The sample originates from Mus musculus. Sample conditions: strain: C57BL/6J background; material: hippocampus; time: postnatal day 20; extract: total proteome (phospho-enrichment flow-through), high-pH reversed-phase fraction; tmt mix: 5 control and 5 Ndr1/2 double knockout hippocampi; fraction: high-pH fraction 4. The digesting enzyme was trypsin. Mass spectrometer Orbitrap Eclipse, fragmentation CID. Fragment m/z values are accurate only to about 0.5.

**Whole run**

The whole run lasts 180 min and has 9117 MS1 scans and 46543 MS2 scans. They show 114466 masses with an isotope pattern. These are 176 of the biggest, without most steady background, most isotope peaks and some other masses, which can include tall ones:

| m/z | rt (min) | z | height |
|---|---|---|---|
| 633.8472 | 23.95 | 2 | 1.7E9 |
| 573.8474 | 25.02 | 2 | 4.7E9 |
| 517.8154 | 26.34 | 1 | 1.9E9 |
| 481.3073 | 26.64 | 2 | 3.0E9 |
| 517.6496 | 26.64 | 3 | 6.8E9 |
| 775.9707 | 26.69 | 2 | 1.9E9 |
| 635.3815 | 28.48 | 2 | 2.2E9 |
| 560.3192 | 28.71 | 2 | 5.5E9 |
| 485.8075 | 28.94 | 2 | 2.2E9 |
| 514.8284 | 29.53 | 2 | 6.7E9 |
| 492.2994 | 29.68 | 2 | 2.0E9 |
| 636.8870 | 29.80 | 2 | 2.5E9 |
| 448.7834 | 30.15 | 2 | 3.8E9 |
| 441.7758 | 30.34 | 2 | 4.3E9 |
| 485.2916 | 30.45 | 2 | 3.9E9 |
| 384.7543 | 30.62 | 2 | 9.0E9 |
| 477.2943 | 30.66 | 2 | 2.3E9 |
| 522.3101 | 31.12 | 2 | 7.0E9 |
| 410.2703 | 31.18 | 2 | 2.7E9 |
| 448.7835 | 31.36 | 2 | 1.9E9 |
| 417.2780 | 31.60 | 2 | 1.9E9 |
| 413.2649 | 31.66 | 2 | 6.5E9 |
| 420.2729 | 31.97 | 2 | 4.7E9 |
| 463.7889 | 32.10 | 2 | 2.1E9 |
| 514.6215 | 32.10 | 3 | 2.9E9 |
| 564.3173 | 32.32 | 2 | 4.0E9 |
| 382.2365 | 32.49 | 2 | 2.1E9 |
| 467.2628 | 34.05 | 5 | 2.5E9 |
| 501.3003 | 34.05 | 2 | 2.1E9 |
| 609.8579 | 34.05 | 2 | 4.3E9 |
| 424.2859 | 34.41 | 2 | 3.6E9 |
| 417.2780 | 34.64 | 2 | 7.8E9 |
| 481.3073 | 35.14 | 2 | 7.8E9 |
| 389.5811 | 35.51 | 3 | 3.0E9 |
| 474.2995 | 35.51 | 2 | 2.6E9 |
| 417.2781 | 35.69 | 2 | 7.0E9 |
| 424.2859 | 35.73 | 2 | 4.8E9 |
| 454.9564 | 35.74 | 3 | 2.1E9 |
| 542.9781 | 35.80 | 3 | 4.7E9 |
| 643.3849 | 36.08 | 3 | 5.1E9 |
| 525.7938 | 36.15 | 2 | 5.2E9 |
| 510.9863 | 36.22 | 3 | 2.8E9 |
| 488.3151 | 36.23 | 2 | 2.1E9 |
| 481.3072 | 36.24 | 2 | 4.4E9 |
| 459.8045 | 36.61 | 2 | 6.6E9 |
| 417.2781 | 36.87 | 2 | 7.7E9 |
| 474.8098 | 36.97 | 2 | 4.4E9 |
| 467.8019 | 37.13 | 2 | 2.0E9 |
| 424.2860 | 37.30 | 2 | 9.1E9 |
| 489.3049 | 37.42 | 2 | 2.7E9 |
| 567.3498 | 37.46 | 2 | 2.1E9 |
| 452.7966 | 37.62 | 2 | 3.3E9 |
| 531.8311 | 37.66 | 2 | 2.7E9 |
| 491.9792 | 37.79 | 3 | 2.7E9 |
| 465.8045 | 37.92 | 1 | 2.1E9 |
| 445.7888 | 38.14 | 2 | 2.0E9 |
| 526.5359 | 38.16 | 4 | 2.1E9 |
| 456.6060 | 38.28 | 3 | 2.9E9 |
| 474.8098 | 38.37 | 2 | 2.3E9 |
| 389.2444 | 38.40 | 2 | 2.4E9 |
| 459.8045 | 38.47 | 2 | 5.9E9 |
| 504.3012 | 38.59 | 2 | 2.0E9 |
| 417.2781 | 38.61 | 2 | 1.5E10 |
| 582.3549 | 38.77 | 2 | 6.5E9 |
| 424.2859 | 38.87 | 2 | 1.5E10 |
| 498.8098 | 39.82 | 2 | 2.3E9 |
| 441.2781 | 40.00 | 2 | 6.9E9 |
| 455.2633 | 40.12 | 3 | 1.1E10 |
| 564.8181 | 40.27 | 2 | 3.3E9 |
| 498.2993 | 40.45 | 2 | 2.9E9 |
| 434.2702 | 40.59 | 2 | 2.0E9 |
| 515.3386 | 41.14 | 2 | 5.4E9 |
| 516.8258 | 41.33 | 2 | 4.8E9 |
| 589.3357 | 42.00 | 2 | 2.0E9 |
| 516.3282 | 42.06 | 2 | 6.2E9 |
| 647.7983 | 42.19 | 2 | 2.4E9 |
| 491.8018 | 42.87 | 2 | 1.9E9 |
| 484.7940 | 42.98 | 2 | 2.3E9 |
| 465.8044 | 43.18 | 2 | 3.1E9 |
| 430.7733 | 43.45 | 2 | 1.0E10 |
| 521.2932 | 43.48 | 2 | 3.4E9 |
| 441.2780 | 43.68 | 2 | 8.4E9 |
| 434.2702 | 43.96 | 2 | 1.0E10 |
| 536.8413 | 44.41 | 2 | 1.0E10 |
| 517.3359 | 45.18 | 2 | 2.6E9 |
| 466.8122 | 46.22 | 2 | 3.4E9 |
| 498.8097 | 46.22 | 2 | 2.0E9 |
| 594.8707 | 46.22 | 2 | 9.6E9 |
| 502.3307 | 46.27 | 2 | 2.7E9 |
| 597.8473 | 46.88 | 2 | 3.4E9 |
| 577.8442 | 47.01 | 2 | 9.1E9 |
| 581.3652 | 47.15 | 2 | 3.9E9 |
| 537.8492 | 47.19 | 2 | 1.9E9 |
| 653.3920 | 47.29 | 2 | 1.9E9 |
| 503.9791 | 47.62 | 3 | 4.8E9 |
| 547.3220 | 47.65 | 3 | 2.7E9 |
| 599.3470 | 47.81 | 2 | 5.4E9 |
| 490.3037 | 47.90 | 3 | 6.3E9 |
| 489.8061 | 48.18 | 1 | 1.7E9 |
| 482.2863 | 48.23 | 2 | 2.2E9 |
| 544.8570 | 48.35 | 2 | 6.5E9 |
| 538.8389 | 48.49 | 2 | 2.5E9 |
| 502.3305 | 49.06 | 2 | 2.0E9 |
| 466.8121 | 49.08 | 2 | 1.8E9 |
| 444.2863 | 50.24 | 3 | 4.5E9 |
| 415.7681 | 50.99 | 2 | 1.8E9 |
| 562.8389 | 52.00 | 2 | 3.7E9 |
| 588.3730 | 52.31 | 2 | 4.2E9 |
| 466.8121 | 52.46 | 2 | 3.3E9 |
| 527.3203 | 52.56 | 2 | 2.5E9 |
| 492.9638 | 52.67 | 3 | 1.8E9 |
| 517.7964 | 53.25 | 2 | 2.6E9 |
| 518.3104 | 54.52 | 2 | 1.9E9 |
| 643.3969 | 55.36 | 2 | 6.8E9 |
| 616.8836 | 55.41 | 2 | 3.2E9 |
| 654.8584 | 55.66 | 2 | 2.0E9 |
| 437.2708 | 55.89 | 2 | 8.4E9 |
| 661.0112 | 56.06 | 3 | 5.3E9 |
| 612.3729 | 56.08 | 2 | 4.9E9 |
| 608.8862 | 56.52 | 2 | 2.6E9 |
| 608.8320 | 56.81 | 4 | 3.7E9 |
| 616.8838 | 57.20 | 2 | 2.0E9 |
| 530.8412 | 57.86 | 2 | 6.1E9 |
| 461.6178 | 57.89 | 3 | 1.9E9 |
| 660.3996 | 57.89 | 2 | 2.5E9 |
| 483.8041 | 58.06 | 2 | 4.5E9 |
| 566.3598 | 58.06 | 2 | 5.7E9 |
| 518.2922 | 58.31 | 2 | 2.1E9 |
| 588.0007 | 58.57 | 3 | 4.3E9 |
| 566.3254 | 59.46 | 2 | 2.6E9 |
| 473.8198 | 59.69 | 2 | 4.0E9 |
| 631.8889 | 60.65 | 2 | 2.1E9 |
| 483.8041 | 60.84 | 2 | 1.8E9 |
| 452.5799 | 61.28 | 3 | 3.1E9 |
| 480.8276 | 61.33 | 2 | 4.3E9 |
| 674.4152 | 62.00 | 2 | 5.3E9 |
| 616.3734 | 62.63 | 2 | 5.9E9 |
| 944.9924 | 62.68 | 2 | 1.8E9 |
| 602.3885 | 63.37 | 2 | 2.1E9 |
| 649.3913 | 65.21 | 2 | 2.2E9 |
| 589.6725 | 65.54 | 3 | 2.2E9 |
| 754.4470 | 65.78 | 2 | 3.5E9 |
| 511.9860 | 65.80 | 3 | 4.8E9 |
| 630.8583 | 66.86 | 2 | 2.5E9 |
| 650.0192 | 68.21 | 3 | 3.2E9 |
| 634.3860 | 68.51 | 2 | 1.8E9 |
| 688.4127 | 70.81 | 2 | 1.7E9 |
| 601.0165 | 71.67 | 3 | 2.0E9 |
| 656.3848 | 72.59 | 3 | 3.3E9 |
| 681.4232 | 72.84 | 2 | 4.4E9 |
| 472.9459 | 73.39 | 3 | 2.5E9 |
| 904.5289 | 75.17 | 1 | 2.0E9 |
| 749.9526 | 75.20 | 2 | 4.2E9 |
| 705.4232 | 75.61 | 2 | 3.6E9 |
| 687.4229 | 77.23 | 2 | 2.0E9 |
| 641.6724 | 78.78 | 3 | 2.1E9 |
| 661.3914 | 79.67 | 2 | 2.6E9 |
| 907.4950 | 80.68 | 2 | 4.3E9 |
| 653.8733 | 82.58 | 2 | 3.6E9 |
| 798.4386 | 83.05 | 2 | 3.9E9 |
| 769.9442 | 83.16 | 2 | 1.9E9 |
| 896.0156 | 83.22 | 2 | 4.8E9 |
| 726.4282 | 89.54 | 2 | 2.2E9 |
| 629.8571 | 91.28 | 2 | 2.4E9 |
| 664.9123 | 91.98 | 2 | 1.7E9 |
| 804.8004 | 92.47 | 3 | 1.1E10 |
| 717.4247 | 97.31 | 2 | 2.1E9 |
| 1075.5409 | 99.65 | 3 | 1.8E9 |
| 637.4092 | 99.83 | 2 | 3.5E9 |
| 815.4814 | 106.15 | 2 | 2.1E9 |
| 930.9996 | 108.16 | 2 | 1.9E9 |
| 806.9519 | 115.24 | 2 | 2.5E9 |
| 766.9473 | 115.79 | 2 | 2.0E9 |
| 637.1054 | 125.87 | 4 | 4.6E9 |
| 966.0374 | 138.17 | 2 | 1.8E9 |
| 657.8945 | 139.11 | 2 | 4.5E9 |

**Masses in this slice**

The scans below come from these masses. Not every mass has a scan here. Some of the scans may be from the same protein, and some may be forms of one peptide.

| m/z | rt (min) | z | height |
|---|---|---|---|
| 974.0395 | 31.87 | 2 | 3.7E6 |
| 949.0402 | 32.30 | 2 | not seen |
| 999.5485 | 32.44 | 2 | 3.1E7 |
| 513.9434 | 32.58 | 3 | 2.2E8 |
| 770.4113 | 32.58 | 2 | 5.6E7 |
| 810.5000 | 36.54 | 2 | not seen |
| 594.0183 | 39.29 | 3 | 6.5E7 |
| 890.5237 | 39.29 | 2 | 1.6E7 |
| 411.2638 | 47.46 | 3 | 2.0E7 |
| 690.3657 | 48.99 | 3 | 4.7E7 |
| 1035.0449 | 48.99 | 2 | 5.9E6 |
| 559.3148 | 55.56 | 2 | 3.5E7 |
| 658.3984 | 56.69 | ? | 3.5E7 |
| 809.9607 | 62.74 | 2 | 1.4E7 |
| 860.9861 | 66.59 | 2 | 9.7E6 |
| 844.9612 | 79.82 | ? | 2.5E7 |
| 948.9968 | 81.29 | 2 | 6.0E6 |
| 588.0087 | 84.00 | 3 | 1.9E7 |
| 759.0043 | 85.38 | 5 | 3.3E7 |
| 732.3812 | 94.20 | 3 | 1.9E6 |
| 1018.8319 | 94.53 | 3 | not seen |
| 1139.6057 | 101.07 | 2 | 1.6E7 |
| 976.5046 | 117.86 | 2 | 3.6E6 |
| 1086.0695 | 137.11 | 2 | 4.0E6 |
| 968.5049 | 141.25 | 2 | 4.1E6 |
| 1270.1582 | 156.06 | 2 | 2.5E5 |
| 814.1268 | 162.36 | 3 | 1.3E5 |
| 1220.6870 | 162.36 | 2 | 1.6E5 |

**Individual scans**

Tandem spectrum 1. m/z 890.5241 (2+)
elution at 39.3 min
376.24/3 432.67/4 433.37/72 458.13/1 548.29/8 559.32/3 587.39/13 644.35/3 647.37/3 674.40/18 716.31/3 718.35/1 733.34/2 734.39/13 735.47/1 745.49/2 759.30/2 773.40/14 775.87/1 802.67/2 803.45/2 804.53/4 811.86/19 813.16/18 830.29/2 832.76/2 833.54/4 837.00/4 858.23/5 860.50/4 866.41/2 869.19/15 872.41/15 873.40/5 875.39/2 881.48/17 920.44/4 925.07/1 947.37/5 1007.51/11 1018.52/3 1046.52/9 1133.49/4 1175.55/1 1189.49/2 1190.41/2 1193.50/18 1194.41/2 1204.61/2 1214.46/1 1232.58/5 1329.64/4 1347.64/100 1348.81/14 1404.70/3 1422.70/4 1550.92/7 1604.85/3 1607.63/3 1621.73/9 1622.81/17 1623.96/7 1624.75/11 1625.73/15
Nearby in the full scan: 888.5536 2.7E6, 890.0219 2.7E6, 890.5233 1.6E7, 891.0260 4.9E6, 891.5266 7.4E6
Leading candidate: (tmt)-K(tmt)GESSVSVDGK(tmt)
ID confidence: 99%
Lower-ranked matches: nothing close
Source protein: AP-3 complex subunit delta-1 (Ap3d1, O54774)
Marked peaks: 376.24 = y1; 433.37 = y2; 548.29 = y3; 647.37 = y4; 734.39 = y5; 833.54 = y6; 920.44 = y7; 1007.51 = y8; 1193.50 = y10; 587.39 = b1; 644.35 = b2; 773.40 = b3; 860.50 = b4; 947.37 = b5; 1046.52 = b6; 1133.49 = b7; 1232.58 = b8; 1347.64 = b9; 674.40 = b9++; 1404.70 = b10; 716.31 = y5-H2O; 1175.55 = y10-H2O; 1329.64 = b9-H2O; 559.32 = a1; 1018.52 = a6; 881.48 = parent-H2O++; 735.47 = y5 isotope; 1194.41 = y10 isotope; 1348.81 = b9 isotope

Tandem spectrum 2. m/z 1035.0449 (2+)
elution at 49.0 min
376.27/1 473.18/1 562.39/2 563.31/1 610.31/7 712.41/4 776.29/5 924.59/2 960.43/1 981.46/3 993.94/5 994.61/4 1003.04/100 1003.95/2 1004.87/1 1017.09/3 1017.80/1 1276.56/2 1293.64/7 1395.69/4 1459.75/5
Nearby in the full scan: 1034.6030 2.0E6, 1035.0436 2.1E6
Leading candidate: (tmt)-RM(ox)QDQLQAQDFSK(tmt)
ID confidence: 90%
Lower-ranked matches: nothing close
Source protein: EH domain-containing protein 3 (Ehd3, Q9QXY6)
Marked peaks: 376.27 = y1; 610.31 = y3; 924.59 = y6; 1293.64 = y9; 776.29 = b4; 1459.75 = b10; 1276.56 = y9-NH3

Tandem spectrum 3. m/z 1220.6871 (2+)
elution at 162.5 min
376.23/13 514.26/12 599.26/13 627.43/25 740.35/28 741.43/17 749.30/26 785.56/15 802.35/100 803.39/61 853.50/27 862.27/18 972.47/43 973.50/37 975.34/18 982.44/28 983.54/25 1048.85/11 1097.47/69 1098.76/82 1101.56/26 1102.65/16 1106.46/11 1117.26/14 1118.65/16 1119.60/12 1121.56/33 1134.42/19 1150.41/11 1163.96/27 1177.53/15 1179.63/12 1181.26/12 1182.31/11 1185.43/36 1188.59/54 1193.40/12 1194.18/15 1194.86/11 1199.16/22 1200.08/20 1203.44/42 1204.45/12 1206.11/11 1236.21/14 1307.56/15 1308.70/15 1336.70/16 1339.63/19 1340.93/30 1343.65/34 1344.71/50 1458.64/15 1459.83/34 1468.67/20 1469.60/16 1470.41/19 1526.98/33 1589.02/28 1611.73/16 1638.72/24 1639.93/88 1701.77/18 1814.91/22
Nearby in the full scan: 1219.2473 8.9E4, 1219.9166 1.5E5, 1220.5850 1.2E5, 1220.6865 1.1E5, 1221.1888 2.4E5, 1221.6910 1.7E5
Leading candidate: (tmt)-GLGGILLEDIEEGLPNSQK(tmt)
ID confidence: 99%
Lower-ranked matches: nothing close
Source protein: General transcription factor IIE subunit 2 (Gtf2e2, Q9D902)
Marked peaks: 376.23 = y1; 802.35 = y5; 972.47 = y7; 1101.56 = y8; 1343.65 = y10; 1458.64 = y11; 514.26 = b4; 627.43 = b5; 740.35 = b6; 853.50 = b7; 982.44 = b8; 1097.47 = b9; 1339.63 = b11; 1468.67 = b12; 1638.72 = b14; 599.26 = a5; 741.43 = b6 isotope; 803.39 = y5 isotope; 1102.65 = y8 isotope; 1469.60 = b12 isotope

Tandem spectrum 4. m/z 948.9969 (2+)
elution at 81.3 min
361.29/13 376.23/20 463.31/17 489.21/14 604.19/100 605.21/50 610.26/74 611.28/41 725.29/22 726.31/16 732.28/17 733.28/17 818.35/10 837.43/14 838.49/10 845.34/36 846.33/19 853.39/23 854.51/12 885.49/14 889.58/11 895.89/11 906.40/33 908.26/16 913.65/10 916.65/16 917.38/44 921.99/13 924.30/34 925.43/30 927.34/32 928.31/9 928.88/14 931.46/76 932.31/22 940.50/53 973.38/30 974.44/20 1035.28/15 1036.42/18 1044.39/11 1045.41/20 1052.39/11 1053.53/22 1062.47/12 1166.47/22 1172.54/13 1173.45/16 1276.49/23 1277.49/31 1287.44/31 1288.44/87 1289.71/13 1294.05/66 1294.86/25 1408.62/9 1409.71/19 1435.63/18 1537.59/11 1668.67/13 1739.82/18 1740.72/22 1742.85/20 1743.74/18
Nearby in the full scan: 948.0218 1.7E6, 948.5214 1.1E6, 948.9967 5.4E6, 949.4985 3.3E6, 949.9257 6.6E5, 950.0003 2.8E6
Compared with scan 2, this peptide measures about 172.10 Da lighter. The peaks in common include that scan's y1, y3 and y6. Moved by the same mass: scan 2's b4 to 604.19 (b3 here), b10 to 1287.44 (b9 here).
Leading candidate: (tmt)-MQDQLQAQDFSK(tmt)
ID confidence: 99%
Lower-ranked matches: nothing close
Source protein: EH domain-containing protein 3 (Ehd3, Q9QXY6)
Marked peaks: 376.23 = y1; 463.31 = y2; 610.26 = y3; 725.29 = y4; 853.39 = y5; 924.30 = y6; 1052.39 = y7; 1408.62 = y10; 489.21 = b2; 604.19 = b3; 732.28 = b4; 845.34 = b5; 973.38 = b6; 1044.39 = b7; 1172.54 = b8; 1287.44 = b9; 605.21 = b3 isotope; 846.33 = b5 isotope; 854.51 = y5 isotope; 974.44 = b6 isotope

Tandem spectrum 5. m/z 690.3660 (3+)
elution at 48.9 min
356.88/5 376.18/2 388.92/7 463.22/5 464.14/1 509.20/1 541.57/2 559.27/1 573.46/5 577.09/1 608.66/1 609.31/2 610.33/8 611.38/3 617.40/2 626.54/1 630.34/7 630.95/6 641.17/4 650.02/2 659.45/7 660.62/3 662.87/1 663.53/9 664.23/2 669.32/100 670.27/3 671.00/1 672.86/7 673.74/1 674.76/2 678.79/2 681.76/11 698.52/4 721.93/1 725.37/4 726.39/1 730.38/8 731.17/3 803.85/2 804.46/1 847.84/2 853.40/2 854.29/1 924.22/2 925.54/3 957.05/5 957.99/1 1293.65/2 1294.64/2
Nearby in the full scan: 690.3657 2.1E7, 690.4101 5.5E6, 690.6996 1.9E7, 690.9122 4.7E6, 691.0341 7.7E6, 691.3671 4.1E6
Relative to scan 4, the neutral mass is about 172.10 Da heavier. Shared peaks include that scan's y2, y3 and y4.
Leading candidate: (tmt)-RM(ox)QDQLQAQDFSK(tmt)
ID confidence: 99%
Lower-ranked matches: nothing close
Source protein: EH domain-containing protein 3 (Ehd3, Q9QXY6)
Marked peaks: 463.22 = y2; 610.33 = y3; 725.37 = y4; 388.92 = b4++; 573.46 = b7++; 672.86 = b9++; 730.38 = b10++; 464.14 = y2 isotope; 611.38 = y3 isotope; 726.39 = y4 isotope

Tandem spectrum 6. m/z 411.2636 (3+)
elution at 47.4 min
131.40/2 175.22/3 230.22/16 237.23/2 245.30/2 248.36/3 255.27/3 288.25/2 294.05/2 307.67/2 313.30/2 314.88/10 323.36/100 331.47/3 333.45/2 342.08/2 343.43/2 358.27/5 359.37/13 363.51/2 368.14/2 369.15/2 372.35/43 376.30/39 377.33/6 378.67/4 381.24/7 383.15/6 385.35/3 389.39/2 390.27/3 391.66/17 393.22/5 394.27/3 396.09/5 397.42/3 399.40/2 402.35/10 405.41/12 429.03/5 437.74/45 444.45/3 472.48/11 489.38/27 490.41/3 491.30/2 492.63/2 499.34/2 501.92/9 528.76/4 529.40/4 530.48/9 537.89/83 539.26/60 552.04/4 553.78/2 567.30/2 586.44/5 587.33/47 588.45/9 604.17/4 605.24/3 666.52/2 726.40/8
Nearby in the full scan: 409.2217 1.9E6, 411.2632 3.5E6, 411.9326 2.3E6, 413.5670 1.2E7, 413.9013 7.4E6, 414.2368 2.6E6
Leading candidate: (tmt)-QAVTNLK(tmt)
ID confidence: 90%
Lower-ranked matches: nothing close
Source protein: Thyroid hormone receptor interactor 11 (Trip11, B2RY51)
Marked peaks: 376.30 = y1; 489.38 = y2; 402.35 = y5++; 437.74 = y6++; 372.35 = b5++; 359.37 = y1-NH3; 472.48 = y2-NH3; 405.41 = parent-H2O+++; 377.33 = y1 isotope; 490.41 = y2 isotope

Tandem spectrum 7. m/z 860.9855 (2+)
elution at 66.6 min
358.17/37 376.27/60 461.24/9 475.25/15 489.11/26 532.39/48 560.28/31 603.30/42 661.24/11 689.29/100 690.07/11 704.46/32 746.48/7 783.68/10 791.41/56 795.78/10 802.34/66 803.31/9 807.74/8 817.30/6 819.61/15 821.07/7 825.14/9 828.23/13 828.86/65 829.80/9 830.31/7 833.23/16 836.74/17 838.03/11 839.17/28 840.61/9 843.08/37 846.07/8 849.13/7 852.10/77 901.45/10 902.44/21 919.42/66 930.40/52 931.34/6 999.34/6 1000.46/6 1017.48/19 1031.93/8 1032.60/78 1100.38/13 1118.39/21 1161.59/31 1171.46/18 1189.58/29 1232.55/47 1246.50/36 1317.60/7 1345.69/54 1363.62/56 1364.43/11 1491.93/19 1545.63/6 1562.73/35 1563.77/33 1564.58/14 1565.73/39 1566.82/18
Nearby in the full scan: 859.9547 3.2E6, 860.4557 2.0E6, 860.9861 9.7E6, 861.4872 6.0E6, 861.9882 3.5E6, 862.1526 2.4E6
Leading candidate: (tmt)-QM(ox)ERELEALK(tmt)
ID confidence: 95%
Lower-ranked matches: nothing close
Source protein: Serine/threonine-protein kinase MRCK beta (Cdc42bpb, Q7TT50)
Marked peaks: 376.27 = y1; 489.11 = y2; 560.28 = y3; 689.29 = y4; 802.34 = y5; 1363.62 = y9; 358.17 = b1; 919.42 = b5; 1032.60 = b6; 1161.59 = b7; 1232.55 = b8; 1345.69 = b9; 901.45 = b5-H2O; 902.44 = b5-NH3; 1317.60 = a9; 852.10 = parent-H2O++; 803.31 = y5 isotope; 1364.43 = y9 isotope

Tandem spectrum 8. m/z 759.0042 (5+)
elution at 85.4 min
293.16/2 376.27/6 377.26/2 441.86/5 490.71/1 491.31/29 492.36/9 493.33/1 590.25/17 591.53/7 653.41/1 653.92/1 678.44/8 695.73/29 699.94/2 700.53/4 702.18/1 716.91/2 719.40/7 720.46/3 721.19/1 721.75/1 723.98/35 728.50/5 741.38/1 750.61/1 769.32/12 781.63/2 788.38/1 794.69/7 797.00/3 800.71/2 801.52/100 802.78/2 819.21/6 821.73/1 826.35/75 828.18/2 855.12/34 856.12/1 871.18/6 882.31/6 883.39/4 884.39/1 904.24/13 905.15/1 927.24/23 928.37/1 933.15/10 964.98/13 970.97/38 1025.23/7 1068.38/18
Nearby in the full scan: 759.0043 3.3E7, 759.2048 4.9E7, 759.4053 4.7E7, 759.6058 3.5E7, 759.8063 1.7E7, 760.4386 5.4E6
Leading candidate: (tmt)-RATTEDRNTALETLHQNSITQVSIYEVDK(tmt)
ID confidence: 90%
Lower-ranked matches: nothing close
Source protein: Actin-related protein 2/3 complex subunit 1A (Arpc1a, Q9R0Q6)
Marked peaks: 376.27 = y1; 491.31 = y2; 590.25 = y3; 719.40 = y4; 441.86 = y5++; 591.53 = y8++; 927.24 = y14++; 904.24 = b22+++; 933.15 = b23+++; 970.97 = b24+++; 695.73 = y16-H2O+++; 377.26 = y1 isotope; 492.36 = y2 isotope; 720.46 = y4 isotope

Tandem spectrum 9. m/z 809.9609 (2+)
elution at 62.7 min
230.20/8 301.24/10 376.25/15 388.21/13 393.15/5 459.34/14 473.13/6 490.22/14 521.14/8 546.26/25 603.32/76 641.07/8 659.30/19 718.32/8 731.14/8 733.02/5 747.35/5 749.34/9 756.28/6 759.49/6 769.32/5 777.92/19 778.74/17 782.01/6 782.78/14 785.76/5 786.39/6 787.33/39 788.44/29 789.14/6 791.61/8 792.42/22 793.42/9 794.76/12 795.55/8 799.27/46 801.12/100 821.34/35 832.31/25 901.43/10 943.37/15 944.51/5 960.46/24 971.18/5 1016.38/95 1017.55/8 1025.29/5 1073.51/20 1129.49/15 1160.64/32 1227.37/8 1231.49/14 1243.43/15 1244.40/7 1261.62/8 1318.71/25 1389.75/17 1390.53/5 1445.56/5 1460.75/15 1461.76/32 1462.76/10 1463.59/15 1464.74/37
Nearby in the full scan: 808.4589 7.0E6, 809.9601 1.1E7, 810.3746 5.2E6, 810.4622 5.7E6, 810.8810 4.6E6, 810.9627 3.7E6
Leading candidate: (tmt)-ASASLQNDLNK(tmt)
ID confidence: 99%
Lower-ranked matches: nothing close
Source protein: Abscission/NoCut checkpoint regulator (Zfyve19, Q9DAZ9)
Marked peaks: 376.25 = y1; 490.22 = y2; 603.32 = y3; 718.32 = y4; 832.31 = y5; 960.46 = y6; 1073.51 = y7; 1160.64 = y8; 1231.49 = y9; 1318.71 = y10; 301.24 = b1; 388.21 = b2; 459.34 = b3; 546.26 = b4; 659.30 = b5; 787.33 = b6; 901.43 = b7; 1016.38 = b8; 1129.49 = b9; 1243.43 = b10; 473.13 = y2-NH3; 943.37 = y6-NH3; 769.32 = b6-H2O; 801.12 = parent-H2O++; 944.51 = y6-NH3 isotope; 1017.55 = b8 isotope; 1244.40 = b10 isotope

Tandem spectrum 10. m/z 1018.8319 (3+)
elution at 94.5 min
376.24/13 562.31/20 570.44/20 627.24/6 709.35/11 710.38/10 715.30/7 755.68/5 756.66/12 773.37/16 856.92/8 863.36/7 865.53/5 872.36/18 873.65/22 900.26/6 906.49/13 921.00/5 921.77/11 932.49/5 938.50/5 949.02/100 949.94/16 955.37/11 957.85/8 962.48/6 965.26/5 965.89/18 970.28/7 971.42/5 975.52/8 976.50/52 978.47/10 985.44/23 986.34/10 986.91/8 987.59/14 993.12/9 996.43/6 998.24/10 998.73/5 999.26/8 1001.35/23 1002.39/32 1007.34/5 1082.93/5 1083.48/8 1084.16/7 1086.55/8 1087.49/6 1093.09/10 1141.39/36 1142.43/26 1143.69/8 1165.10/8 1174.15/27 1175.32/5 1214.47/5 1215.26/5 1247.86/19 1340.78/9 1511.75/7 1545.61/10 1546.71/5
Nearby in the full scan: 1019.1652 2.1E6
Leading candidate: (tmt)-DHEDSSLQW(ox)SNPAQQTLYFGEK(tmt)
ID confidence: 40%
Lower-ranked matches: (tmt)-DHEDSSLQWSNP(ox)AQQTLYFGEK(tmt) (prob. 20%)
The site of the modification is ambiguous.
Source protein: Cell adhesion molecule 3 (Cadm3, Q99N28), if the peptide is right
Marked peaks (best match): 376.24 = y1; 562.31 = y3; 709.35 = y4; 872.36 = y5; 985.44 = y6; 1086.55 = y7; 957.85 = y14++; 900.26 = b6; 1141.39 = b8; 921.00 = b14++; 1082.93 = b17-H2O++; 856.92 = b13++ or y13++; 986.34 = y6 isotope; 1087.49 = y7 isotope; 1142.43 = b8 isotope

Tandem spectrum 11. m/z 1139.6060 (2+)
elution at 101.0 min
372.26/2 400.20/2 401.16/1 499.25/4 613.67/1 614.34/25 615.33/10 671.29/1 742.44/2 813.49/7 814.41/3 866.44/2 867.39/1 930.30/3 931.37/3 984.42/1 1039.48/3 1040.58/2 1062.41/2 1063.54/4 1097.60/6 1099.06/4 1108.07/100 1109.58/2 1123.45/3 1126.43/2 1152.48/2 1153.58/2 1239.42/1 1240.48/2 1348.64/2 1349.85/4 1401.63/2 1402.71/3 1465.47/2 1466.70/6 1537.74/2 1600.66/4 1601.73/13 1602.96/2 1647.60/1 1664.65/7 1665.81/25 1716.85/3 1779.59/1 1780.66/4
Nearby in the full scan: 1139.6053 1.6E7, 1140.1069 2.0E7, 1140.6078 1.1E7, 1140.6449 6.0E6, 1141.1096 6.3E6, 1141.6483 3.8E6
Leading candidate: no peptide assigned

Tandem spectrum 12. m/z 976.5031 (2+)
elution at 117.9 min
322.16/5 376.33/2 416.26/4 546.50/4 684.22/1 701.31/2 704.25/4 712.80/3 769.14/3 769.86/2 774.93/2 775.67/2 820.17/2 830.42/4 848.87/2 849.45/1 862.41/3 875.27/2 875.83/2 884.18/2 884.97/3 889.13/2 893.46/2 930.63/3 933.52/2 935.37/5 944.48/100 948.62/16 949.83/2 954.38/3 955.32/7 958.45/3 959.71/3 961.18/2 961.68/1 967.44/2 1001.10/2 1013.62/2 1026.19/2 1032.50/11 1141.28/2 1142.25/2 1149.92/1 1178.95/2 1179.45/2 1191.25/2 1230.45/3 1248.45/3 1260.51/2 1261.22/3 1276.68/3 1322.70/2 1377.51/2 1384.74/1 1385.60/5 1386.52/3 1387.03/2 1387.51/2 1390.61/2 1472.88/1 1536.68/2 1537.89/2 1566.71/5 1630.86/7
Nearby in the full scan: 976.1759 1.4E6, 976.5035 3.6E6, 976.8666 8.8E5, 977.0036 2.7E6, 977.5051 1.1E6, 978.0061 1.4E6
Leading candidate: (tmt)-ADLTAEM(ox)ISAPLGDFR
ID confidence: 90%
Lower-ranked matches: nothing close
Source protein: Cdc42 effector protein 4 (Cdc42ep4, Q9JM96)
Marked peaks: 322.16 = y2; 704.25 = y6; 862.41 = y8; 1536.68 = y14; 416.26 = b2; 830.42 = b6; 1630.86 = b14; 958.45 = y9-NH3; 1230.45 = b10-H2O; 967.44 = parent-H2O++

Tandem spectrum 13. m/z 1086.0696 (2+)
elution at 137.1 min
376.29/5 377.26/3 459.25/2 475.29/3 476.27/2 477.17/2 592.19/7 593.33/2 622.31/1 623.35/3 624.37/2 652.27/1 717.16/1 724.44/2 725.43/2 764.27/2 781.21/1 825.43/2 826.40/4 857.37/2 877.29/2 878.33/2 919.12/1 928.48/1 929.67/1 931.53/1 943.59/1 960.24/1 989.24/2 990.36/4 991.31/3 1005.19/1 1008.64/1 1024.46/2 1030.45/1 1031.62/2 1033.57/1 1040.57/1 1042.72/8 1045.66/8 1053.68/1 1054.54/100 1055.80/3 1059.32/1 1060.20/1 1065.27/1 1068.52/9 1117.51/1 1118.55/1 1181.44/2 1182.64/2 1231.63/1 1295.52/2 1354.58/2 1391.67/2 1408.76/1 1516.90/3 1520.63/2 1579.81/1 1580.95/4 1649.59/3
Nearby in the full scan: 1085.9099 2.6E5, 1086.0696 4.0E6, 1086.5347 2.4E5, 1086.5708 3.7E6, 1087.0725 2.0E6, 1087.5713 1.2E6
Leading candidate: (tmt)-C(cam)SDATLLSSLLEEM(ox)K(tmt)
ID confidence: 90%
Lower-ranked matches: nothing close
Source protein: AP-3 complex subunit delta-1 (Ap3d1, O54774)
Marked peaks: 376.29 = y1; 592.19 = b3; 990.36 = b7; 593.33 = b3 isotope; 991.31 = b7 isotope

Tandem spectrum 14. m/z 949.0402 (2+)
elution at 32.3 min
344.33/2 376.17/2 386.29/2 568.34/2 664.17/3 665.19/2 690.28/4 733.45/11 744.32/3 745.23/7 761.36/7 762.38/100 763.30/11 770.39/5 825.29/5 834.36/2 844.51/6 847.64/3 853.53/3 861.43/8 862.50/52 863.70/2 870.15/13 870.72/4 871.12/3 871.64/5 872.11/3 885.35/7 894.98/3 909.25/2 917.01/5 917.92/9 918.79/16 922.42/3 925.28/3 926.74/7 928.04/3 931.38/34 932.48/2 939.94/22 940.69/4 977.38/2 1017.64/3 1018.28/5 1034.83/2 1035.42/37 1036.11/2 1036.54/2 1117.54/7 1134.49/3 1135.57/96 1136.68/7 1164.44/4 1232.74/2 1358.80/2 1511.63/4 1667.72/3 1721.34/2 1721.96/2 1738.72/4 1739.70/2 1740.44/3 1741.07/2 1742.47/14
Leading candidate: (tmt)-RFNDGTDEK(tmt)K(tmt)
ID confidence: 98%
Lower-ranked matches: nothing close
Source protein: ATP synthase F(1) complex subunit alpha, mitochondrial (Atp5f1a, Q03265)
Marked peaks: 376.17 = y1; 733.45 = y2; 862.50 = y3; 1135.57 = y6; 386.29 = b1; 762.38 = b4; 1035.42 = b7; 1164.44 = b8; 844.51 = y3-H2O; 1117.54 = y6-H2O; 1232.74 = y7-H2O; 744.32 = b4-H2O; 745.23 = b4-NH3; 939.94 = parent-H2O++; 763.30 = b4 isotope; 863.70 = y3 isotope; 1136.68 = y6 isotope

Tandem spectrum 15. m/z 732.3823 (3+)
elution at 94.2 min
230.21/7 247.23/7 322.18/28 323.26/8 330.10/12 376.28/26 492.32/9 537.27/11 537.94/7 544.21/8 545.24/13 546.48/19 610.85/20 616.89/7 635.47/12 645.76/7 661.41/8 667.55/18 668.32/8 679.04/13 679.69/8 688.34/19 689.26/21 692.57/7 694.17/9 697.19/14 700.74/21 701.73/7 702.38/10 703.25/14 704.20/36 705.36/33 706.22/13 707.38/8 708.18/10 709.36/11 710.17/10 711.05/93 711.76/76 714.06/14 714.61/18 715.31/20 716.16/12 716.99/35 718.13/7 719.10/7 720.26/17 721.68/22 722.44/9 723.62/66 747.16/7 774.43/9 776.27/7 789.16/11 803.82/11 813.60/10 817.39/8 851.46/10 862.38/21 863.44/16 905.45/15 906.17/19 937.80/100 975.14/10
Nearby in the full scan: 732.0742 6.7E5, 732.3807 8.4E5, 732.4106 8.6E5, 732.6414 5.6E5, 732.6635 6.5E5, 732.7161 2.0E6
Against scan 12, this peptide measures about 243.13 Da heavier. The peaks in common include that scan's y2, y6 and y8.
Leading candidate: (tmt)-SRADLTAEM(ox)ISAPLGDFR
ID confidence: 99%
Lower-ranked matches: nothing close
Source protein: Cdc42 effector protein 4 (Cdc42ep4, Q9JM96)
Marked peaks: 322.18 = y2; 704.20 = y6; 862.38 = y8; 544.21 = b3; 330.10 = b4++; 537.27 = b8++; 610.85 = b9++; 667.55 = b10++; 711.05 = b11++; 851.46 = b14++; 937.80 = b16++

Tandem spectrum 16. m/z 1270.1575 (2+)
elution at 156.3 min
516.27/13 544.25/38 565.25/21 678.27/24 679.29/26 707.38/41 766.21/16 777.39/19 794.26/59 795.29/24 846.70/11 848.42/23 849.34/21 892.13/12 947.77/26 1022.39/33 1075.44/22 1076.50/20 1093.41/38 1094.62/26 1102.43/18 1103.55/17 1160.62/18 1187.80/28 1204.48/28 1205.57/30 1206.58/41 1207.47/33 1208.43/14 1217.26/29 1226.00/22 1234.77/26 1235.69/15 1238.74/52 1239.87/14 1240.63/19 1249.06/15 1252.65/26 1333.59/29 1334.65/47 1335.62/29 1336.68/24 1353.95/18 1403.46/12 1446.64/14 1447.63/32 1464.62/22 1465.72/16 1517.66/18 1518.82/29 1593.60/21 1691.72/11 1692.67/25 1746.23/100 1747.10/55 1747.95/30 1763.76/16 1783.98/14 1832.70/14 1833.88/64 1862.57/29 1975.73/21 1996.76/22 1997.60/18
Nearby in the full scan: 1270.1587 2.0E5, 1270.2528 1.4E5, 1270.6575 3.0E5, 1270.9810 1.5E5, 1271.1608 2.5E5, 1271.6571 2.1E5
Leading candidate: (tmt)-QGQ(deam)YSPMAIEEQVAVIYAGVR
ID confidence: 55%
Lower-ranked matches: (tmt)-Q(deam)GQYSPMAIEEQVAVIYAGVR (prob. 40%)
The site of the modification is ambiguous.
Source protein: ATP synthase F(1) complex subunit alpha, mitochondrial (Atp5f1a, Q03265)
Marked peaks (best match): 565.25 = y5; 678.27 = y6; 848.42 = y8; 947.77 = y9; 1204.48 = y11; 1333.59 = y12; 1517.66 = y14; 1746.23 = y16; 1832.70 = y17; 544.25 = b3; 707.38 = b4; 794.26 = b5; 1022.39 = b7; 1093.41 = b8; 1206.58 = b9; 1464.62 = b11; 1691.72 = b13; 1447.63 = b11-NH3; 516.27 = a3; 679.29 = a4; 766.21 = a5; 777.39 = y7 or b5-NH3; 1075.44 = b8-H2O or y10; 1446.64 = y13 or b11-H2O; 795.29 = b5 isotope; 1207.47 = b9 isotope; 1465.72 = b11 isotope; 1747.10 = y16 isotope

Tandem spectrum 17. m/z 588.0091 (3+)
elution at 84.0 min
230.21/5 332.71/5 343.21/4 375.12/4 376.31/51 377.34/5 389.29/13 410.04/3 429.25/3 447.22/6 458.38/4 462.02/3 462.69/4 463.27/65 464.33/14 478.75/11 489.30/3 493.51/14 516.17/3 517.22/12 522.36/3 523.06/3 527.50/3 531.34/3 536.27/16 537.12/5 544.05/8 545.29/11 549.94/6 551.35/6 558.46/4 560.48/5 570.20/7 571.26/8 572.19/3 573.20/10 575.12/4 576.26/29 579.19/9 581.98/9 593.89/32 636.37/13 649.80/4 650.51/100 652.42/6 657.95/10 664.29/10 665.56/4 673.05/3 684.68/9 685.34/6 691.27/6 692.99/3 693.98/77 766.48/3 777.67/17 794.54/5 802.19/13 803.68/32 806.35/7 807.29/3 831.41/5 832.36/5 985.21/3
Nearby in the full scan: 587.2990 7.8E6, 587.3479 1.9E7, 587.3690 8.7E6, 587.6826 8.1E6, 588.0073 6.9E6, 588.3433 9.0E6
Leading candidate: unidentified

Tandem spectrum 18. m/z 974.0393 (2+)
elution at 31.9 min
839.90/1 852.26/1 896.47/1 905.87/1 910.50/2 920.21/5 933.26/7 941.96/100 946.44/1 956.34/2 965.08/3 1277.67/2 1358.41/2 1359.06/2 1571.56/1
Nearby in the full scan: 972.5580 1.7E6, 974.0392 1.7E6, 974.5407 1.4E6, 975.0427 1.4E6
Leading candidate: (tmt)-QEETQRPVQM(ox)VK(tmt)
ID confidence: 60%
Lower-ranked matches: nothing close
Source protein: EH domain-containing protein 3 (Ehd3, Q9QXY6), if the peptide is right
Marked peaks: 965.08 = parent-H2O++

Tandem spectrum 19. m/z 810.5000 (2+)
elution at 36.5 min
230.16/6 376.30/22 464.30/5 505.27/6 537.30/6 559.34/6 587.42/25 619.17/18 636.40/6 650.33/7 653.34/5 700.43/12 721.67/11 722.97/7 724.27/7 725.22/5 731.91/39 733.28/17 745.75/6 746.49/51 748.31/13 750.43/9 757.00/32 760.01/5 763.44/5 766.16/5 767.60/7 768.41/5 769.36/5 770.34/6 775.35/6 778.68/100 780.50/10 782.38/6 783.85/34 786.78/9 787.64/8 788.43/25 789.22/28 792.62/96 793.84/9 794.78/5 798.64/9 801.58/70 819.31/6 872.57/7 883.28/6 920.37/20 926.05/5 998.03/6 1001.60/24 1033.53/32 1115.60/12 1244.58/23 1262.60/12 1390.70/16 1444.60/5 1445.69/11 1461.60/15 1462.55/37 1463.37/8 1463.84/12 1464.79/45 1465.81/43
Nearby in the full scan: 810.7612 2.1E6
Leading candidate: (tmt)-K(tmt)LTAENEK(tmt)
ID confidence: 99%
Lower-ranked matches: nothing close
Source protein: Serine/threonine-protein kinase MRCK beta (Cdc42bpb, Q7TT50)
Marked peaks: 376.30 = y1; 505.27 = y2; 619.17 = y3; 748.31 = y4; 819.31 = y5; 920.37 = y6; 1033.53 = y7; 587.42 = b1; 700.43 = b2; 872.57 = b4; 1001.60 = b5; 1115.60 = b6; 1244.58 = b7; 559.34 = a1

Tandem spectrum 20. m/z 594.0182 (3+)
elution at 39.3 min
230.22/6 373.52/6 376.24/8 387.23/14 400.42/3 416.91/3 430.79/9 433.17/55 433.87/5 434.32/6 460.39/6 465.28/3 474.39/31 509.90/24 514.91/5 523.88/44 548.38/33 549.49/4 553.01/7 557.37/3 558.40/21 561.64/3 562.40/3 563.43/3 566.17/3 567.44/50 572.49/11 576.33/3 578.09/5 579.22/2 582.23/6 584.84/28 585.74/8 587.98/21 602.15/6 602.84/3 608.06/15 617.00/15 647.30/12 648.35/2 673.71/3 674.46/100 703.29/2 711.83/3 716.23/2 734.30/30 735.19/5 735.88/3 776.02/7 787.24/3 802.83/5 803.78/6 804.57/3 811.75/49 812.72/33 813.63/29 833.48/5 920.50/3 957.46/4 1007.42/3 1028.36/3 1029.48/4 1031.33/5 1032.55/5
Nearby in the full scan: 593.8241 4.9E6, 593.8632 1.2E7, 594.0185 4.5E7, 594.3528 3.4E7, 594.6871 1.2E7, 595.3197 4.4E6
The same neutral mass as scan 1, at another charge and at about the same time. Shared peaks include scan 1's y1, y2, y3, y4, y5, y6, y7 and y8.
Leading candidate: (tmt)-K(tmt)GESSVSVDGK(tmt)
ID confidence: 99%
Lower-ranked matches: nothing close
Source protein: AP-3 complex subunit delta-1 (Ap3d1, O54774)
Marked peaks: 376.24 = y1; 433.17 = y2; 548.38 = y3; 647.30 = y4; 734.30 = y5; 833.48 = y6; 920.50 = y7; 1007.42 = y8; 387.23 = b3++; 430.79 = b4++; 474.39 = b5++; 523.88 = b6++; 567.44 = b7++; 617.00 = b8++; 674.46 = b9++; 1029.48 = b6-NH3; 558.40 = b7-H2O++; 608.06 = b8-H2O++; 587.98 = parent-H2O+++; 549.49 = y3 isotope; 648.35 = y4 isotope; 735.19 = y5 isotope

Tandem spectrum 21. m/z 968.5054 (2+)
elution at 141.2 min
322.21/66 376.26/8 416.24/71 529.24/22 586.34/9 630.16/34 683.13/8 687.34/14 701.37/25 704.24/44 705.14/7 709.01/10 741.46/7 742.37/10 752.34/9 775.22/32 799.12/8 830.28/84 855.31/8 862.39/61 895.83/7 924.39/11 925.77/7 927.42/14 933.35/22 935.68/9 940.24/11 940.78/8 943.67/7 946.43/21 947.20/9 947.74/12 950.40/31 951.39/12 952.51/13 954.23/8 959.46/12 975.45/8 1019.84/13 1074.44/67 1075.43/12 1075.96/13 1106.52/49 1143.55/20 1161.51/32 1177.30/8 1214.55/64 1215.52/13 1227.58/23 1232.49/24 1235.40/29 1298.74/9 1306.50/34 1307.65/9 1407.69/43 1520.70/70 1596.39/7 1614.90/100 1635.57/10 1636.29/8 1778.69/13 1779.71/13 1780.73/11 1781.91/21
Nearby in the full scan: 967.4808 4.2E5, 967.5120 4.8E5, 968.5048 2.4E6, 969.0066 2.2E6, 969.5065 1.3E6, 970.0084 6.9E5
Relative to scan 12, the neutral mass is about 16.00 Da lighter. The peaks in common include that scan's b2, b6, y2, y6 and y8. Moved by the same mass: that scan's b14 to 1614.90, y14 to 1520.70.
Leading candidate: (tmt)-ADLTAEMISAPLGDFR
ID confidence: 99%
Lower-ranked matches: nothing close
Source protein: Cdc42 effector protein 4 (Cdc42ep4, Q9JM96)
Marked peaks: 322.21 = y2; 704.24 = y6; 775.22 = y7; 862.39 = y8; 975.45 = y9; 1106.52 = y10; 1235.40 = y11; 1306.50 = y12; 1407.69 = y13; 1520.70 = y14; 1635.57 = y15; 416.24 = b2; 529.24 = b3; 630.16 = b4; 701.37 = b5; 830.28 = b6; 1074.44 = b8; 1161.51 = b9; 1232.49 = b10; 1614.90 = b14; 687.34 = y6-NH3; 683.13 = b5-H2O; 943.67 = b7-H2O; 1143.55 = b9-H2O; 1214.55 = b10-H2O; 933.35 = a7; 959.46 = parent-H2O++; 705.14 = y6 isotope; 1075.43 = b8 isotope; 1215.52 = b10-H2O isotope; 1307.65 = y12 isotope

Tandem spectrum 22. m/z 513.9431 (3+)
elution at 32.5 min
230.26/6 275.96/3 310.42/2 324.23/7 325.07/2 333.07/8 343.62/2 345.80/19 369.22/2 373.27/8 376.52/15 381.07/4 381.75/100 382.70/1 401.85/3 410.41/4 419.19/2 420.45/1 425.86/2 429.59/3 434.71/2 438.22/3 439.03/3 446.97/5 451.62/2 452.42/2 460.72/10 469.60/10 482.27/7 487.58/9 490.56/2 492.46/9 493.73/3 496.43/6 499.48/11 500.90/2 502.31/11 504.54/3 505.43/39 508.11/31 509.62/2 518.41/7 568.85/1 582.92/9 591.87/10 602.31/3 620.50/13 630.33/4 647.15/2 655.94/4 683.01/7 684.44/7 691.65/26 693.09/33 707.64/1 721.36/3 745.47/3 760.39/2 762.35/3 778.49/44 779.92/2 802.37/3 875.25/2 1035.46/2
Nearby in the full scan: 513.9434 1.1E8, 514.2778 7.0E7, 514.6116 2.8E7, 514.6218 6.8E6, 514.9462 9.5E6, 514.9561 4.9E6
Relative to scan 14, the neutral mass is about 357.26 Da lighter. Recurring here: scan 14's y1. Shifted by that mass: that scan's y3 to 505.43 (y2 here), y6 to 778.49 (y5 here).
Leading candidate: (tmt)-RFNDGTDEK(tmt)
ID confidence: 99%
Lower-ranked matches: nothing close
Source protein: ATP synthase F(1) complex subunit alpha, mitochondrial (Atp5f1a, Q03265)
Marked peaks: 376.52 = y1; 505.43 = y2; 620.50 = y3; 721.36 = y4; 778.49 = y5; 504.54 = y7++; 381.75 = b4++; 410.41 = b5++; 460.72 = b6++; 518.41 = b7++; 582.92 = b8++; 508.11 = parent-H2O+++

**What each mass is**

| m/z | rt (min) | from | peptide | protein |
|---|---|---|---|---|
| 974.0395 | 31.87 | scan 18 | (tmt)-QEETQRPVQM(ox)VK(tmt) (uncertain) | Ehd3, if the peptide is right |
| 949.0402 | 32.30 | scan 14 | (tmt)-RFNDGTDEK(tmt)K(tmt) | Atp5f1a |
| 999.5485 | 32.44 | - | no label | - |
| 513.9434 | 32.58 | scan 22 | (tmt)-RFNDGTDEK(tmt) | Atp5f1a |
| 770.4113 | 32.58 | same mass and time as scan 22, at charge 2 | (tmt)-RFNDGTDEK(tmt) | Atp5f1a |
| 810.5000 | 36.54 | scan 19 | (tmt)-K(tmt)LTAENEK(tmt) | Cdc42bpb |
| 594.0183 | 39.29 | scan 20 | (tmt)-K(tmt)GESSVSVDGK(tmt) | Ap3d1 |
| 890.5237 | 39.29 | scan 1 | (tmt)-K(tmt)GESSVSVDGK(tmt) | Ap3d1 |
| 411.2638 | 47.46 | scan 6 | (tmt)-QAVTNLK(tmt) | Trip11 |
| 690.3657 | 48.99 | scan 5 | (tmt)-RM(ox)QDQLQAQDFSK(tmt) | Ehd3 |
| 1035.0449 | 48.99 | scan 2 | (tmt)-RM(ox)QDQLQAQDFSK(tmt) | Ehd3 |
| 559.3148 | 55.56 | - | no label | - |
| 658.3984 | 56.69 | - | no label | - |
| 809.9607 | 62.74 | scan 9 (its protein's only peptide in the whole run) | (tmt)-ASASLQNDLNK(tmt) | Zfyve19 (rests on one peptide) |
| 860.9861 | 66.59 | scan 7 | (tmt)-QM(ox)ERELEALK(tmt) | Cdc42bpb |
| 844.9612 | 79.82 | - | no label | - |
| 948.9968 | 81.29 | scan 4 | (tmt)-MQDQLQAQDFSK(tmt) | Ehd3 |
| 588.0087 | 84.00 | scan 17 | no label | - |
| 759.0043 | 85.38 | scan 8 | (tmt)-RATTEDRNTALETLHQNSITQVSIYEVDK(tmt) | Arpc1a |
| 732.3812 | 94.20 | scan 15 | (tmt)-SRADLTAEM(ox)ISAPLGDFR | Cdc42ep4 |
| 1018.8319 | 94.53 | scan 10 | (tmt)-DHEDSSLQW(ox)SNPAQQTLYFGEK(tmt) (only a guess) | Cadm3, if the peptide is right |
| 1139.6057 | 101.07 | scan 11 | no label | - |
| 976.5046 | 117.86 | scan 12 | (tmt)-ADLTAEM(ox)ISAPLGDFR | Cdc42ep4 |
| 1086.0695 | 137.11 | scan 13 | (tmt)-C(cam)SDATLLSSLLEEM(ox)K(tmt) | Ap3d1 |
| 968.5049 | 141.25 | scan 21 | (tmt)-ADLTAEMISAPLGDFR | Cdc42ep4 |
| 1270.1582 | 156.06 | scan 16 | (tmt)-QGQ(deam)YSPMAIEEQVAVIYAGVR (site uncertain) | Atp5f1a |
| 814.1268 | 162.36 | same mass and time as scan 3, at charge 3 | (tmt)-GLGGILLEDIEEGLPNSQK(tmt) | Gtf2e2 |
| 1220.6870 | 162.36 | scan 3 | (tmt)-GLGGILLEDIEEGLPNSQK(tmt) | Gtf2e2 |

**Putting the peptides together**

- Scans 1, 13 and 20: 2 peptides of AP-3 complex subunit delta-1 (Ap3d1, O54774). These scans cover residues 1168-1193 of its 1199 residues.
- Scans 2, 4 and 5: 2 peptides of EH domain-containing protein 3 (Ehd3, Q9QXY6). These scans cover residues 358-370 of its 535 residues. Scan 18 may belong here too.
- Scans 7 and 19: 2 peptides of Serine/threonine-protein kinase MRCK beta (Cdc42bpb, Q7TT50). These scans cover residues 656-665 and 775-782 of its 1713 residues.
- Scans 12, 15 and 21: 2 peptides of Cdc42 effector protein 4 (Cdc42ep4, Q9JM96). These scans cover residues 18-35 of its 349 residues.
- Scans 14, 16 and 22: 3 peptides of ATP synthase F(1) complex subunit alpha, mitochondrial (Atp5f1a, Q03265). These scans cover residues 231-240 and 473-493 of its 553 residues.